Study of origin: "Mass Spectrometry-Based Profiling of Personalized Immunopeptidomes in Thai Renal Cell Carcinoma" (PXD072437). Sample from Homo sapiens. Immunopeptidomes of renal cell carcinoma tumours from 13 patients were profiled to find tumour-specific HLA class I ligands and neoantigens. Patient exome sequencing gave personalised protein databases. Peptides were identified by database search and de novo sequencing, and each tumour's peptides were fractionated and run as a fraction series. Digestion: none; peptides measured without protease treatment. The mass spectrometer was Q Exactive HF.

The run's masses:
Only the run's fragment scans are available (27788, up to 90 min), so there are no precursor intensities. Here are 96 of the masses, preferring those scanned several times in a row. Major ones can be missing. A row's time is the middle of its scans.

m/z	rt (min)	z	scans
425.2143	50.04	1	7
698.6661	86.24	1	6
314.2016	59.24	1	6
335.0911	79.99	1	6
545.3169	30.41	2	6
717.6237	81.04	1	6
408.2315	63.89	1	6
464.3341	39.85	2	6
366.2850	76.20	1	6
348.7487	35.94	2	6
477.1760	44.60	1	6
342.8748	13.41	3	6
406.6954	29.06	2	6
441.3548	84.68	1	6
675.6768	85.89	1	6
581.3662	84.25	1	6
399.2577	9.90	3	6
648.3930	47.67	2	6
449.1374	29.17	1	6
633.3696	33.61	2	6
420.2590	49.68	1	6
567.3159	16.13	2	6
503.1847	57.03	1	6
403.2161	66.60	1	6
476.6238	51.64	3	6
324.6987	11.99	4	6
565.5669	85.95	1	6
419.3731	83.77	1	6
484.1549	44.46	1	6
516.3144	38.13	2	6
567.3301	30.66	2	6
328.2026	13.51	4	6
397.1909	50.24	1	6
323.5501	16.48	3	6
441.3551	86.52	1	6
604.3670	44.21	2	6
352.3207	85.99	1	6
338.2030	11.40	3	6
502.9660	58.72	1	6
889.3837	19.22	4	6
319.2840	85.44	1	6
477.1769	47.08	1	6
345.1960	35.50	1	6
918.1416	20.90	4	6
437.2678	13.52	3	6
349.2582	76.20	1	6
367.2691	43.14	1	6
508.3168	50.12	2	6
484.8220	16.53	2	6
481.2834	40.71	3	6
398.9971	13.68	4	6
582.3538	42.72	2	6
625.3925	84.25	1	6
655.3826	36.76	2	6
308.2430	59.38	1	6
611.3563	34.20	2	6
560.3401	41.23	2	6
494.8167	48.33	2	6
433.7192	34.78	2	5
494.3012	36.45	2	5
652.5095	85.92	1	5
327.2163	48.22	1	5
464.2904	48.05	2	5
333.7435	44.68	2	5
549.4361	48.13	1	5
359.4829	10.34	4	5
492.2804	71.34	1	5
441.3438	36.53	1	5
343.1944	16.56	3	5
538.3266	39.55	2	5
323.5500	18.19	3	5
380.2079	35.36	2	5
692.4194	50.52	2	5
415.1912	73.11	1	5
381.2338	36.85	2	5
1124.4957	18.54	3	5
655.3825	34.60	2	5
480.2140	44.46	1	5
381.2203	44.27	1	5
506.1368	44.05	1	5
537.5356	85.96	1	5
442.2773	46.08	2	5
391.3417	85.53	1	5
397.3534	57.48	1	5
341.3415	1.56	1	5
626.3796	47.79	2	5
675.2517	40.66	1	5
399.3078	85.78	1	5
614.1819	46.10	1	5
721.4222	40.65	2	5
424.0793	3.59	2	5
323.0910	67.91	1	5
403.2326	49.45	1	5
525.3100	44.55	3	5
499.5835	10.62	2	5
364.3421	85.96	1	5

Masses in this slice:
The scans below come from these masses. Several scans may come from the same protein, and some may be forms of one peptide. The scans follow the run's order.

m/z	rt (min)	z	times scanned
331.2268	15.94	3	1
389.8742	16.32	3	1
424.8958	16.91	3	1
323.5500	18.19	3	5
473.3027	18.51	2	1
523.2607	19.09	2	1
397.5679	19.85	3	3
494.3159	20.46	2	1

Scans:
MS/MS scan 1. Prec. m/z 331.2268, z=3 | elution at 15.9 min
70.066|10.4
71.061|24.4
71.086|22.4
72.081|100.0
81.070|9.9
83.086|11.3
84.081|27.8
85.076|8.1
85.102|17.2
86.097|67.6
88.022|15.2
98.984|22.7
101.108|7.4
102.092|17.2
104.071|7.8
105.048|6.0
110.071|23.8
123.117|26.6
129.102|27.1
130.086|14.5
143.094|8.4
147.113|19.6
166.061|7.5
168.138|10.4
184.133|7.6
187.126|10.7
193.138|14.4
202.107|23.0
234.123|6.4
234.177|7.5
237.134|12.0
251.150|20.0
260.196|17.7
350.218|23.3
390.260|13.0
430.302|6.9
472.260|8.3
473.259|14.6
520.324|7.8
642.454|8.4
Ion assignments:
y1	147.113
y2	260.196
y4	430.302
y6	642.454
y7²⁺	390.260
b3	350.218
y1-H2O	129.102
y1-NH3	130.086
internal HV	237.134
internal LH	251.150
immonium V	72.081
immonium K-NH3	84.081
immonium L/I	86.097
immonium K	101.108
immonium H	110.071
What it could be:
1) VLHVLGILK (confidence 0.99)
Protein: NFX1-type zinc finger-containing protein 1 (ZNFX1, Q9P2E3)

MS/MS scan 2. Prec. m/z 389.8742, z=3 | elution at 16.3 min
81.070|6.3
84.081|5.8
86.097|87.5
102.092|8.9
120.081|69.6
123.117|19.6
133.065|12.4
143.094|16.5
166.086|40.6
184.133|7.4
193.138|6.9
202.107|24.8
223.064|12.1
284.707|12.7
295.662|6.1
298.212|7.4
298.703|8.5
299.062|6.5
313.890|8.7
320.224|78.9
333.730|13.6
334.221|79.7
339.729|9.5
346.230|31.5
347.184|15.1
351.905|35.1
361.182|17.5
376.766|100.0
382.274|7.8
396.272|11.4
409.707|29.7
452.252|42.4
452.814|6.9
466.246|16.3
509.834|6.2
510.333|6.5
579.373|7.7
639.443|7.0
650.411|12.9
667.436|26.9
Ion assignments:
y1	166.086
b4²⁺	295.662
b5²⁺	361.182
b6²⁺	409.707
b7²⁺	466.246
immonium L/I	86.097
immonium F	120.081
What it could be:
1) RRNYMPLAF (confidence 0.99)
Protein: Dynactin subunit 4 (DCTN4, Q9UJW0)

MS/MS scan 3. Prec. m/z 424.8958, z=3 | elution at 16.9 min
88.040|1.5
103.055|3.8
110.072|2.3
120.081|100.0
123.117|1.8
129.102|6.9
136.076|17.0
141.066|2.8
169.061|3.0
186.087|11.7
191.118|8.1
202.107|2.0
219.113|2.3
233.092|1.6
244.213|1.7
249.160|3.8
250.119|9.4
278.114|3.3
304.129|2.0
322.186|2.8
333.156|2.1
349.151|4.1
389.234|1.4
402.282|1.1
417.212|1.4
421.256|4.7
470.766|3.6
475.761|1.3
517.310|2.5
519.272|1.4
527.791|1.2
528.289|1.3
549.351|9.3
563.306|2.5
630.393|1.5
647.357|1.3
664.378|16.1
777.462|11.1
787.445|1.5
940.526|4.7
Ion assignments:
y2	322.186
y3	421.256
y4	549.351
y5	664.378
y6	777.462
y6²⁺	389.234
y7	940.526
y7²⁺	470.766
y8²⁺	527.791
y9²⁺	563.306
b2	219.113
b3	333.156
y5-NH3	647.357
y8-NH3²⁺	519.272
a2	191.118
internal AN	186.087
internal NY-CO	250.119
internal NY	278.114
internal ANY	349.151
immonium D	88.040
immonium F	120.081
immonium Y	136.076
y8²⁺ 13C	528.289
What it could be:
1) FANYIDKVRF (confidence 0.99)
Protein: Vimentin (VIM, P08670)

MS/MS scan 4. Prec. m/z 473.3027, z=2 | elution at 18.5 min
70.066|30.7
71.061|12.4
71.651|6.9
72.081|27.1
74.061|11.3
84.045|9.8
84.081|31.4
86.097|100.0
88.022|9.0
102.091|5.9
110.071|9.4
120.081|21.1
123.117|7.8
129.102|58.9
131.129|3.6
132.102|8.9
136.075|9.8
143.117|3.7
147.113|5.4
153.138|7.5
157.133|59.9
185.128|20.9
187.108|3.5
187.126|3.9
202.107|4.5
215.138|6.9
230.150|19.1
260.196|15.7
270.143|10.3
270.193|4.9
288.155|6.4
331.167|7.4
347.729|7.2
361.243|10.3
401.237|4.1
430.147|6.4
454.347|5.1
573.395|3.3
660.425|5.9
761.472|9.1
Ion assignments:
y1	132.102
y2	260.196
y3	361.243
y5	573.395
y6	660.425
y7	761.472
b2	185.128
a2	157.133
internal SV	187.108
internal LT	215.138
internal TK	230.150
internal TSV-H2O	270.143
internal TSV	288.155
internal LTSV	401.237
immonium V	72.081
immonium T	74.061
immonium K-NH3	84.081
immonium L/I	86.097
What it could be:
1) ALTSVLTKI (confidence 0.75)
2) LATSVTLLK (confidence 0.25)
The evidence is split between these peptides.
Protein: Ankyrin-3 (ANK3, Q12955), if the peptide is right

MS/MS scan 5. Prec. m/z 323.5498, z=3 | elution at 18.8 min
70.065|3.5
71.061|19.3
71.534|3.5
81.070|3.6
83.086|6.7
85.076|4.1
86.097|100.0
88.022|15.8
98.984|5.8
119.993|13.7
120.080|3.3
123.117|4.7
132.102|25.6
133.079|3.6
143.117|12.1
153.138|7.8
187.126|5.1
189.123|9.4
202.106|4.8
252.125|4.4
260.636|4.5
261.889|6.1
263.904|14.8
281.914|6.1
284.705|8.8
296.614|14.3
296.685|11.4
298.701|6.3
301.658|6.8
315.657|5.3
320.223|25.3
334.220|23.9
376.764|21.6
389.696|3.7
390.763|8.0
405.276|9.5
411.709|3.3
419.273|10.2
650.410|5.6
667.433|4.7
Ion assignments:
y1	132.102
y2	189.123
b5²⁺	298.701
b6	667.433
b6²⁺	334.220
b7²⁺	390.763
b8²⁺	419.273
b6-NH3	650.410
immonium L/I	86.097
What it could be:
1) RRLGLALGL (confidence 0.85)
Protein: Reticulocalbin-1 (RCN1, Q15293)

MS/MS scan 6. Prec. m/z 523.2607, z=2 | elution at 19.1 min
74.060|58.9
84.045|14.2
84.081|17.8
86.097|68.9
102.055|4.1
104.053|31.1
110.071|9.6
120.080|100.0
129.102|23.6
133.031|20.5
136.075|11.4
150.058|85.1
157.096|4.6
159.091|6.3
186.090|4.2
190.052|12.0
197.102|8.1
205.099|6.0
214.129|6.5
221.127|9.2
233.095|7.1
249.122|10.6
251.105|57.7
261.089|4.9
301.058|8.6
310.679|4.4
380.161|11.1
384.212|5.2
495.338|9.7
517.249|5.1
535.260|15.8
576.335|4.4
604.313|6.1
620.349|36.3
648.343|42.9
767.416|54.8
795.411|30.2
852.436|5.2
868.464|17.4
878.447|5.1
Ion assignments:
y1	150.058
y2	251.105
b2	214.129
b5	535.260
b6	648.343
b7	795.411
y2-H2O	233.095
y3-H2O	380.161
b2-NH3	197.102
b5-H2O	517.249
b8-H2O	878.447
a6	620.349
a7	767.416
internal FT-CO	221.127
internal FT	249.122
immonium T	74.060
immonium L/I	86.097
immonium M	104.053
immonium F	120.080
immonium Y	136.075
What it could be:
1) GRYGTLFTM (confidence 0.99)
Protein: Transforming growth factor-beta-induced protein ig-h3 (TGFBI, Q15582)

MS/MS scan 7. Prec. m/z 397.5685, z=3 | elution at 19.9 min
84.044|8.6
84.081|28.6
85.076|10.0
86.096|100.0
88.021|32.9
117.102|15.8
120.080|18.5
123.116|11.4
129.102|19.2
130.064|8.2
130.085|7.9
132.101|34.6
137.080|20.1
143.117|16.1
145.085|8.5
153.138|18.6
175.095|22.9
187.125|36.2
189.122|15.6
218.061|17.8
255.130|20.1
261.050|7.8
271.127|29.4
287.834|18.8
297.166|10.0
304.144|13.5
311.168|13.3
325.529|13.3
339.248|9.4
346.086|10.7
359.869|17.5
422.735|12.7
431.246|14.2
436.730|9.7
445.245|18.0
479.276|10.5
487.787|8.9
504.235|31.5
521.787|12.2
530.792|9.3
Ion assignments:
y1	132.101
y2	189.122
b6²⁺	445.245
b6-NH3²⁺	436.730
b8-NH3²⁺	521.787
immonium L/I	86.096
What it could be:
1) RRRYWALGL (confidence 0.85)
Protein: Gamma-secretase subunit APH-1A (APH1A, Q96BI3)

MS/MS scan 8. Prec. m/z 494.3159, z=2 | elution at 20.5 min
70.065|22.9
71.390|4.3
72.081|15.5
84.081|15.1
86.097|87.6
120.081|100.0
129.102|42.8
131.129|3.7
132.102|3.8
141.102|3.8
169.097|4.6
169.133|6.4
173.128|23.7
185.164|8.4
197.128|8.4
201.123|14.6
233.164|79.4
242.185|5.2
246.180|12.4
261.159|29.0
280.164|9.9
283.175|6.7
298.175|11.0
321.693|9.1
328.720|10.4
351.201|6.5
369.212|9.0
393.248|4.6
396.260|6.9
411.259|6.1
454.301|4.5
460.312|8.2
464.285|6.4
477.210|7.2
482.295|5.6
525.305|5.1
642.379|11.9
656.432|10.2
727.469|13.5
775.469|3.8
Ion assignments:
y2	246.180
y4	460.312
y6	656.432
y6²⁺	328.720
y7	727.469
b2	261.159
a2	233.164
internal AP-CO	141.102
internal AP	169.097
internal PV-CO	169.133
internal VT-CO	173.128
internal PV	197.128
internal VT	201.123
internal LK	242.185
internal PVT-H2O	280.164
internal PVT	298.175
internal APVT	369.212
internal PVTL	411.259
immonium P	70.065
immonium V	72.081
immonium K-NH3	84.081
immonium L/I	86.097
immonium F	120.081
What it could be:
1) FIAPVTLKV (confidence 0.95)
Protein: Procollagen-lysine,2-oxoglutarate 5-dioxygenase 2 (PLOD2, O00469)

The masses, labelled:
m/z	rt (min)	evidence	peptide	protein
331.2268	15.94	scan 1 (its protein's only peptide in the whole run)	VLHVLGILK	ZNFX1 (rests on one peptide)
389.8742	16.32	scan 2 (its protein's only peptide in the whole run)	RRNYMPLAF	DCTN4 (rests on one peptide)
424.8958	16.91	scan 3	FANYIDKVRF	VIM
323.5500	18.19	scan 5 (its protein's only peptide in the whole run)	RRLGLALGL	RCN1 (rests on one peptide)
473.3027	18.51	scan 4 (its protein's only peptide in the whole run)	ALTSVLTKI (uncertain)	ANK3, if the peptide is right (rests on one peptide)
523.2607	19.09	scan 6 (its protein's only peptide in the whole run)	GRYGTLFTM	TGFBI (rests on one peptide)
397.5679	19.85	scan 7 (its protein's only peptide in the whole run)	RRRYWALGL	APH1A (rests on one peptide)
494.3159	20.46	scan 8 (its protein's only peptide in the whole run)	FIAPVTLKV	PLOD2 (rests on one peptide)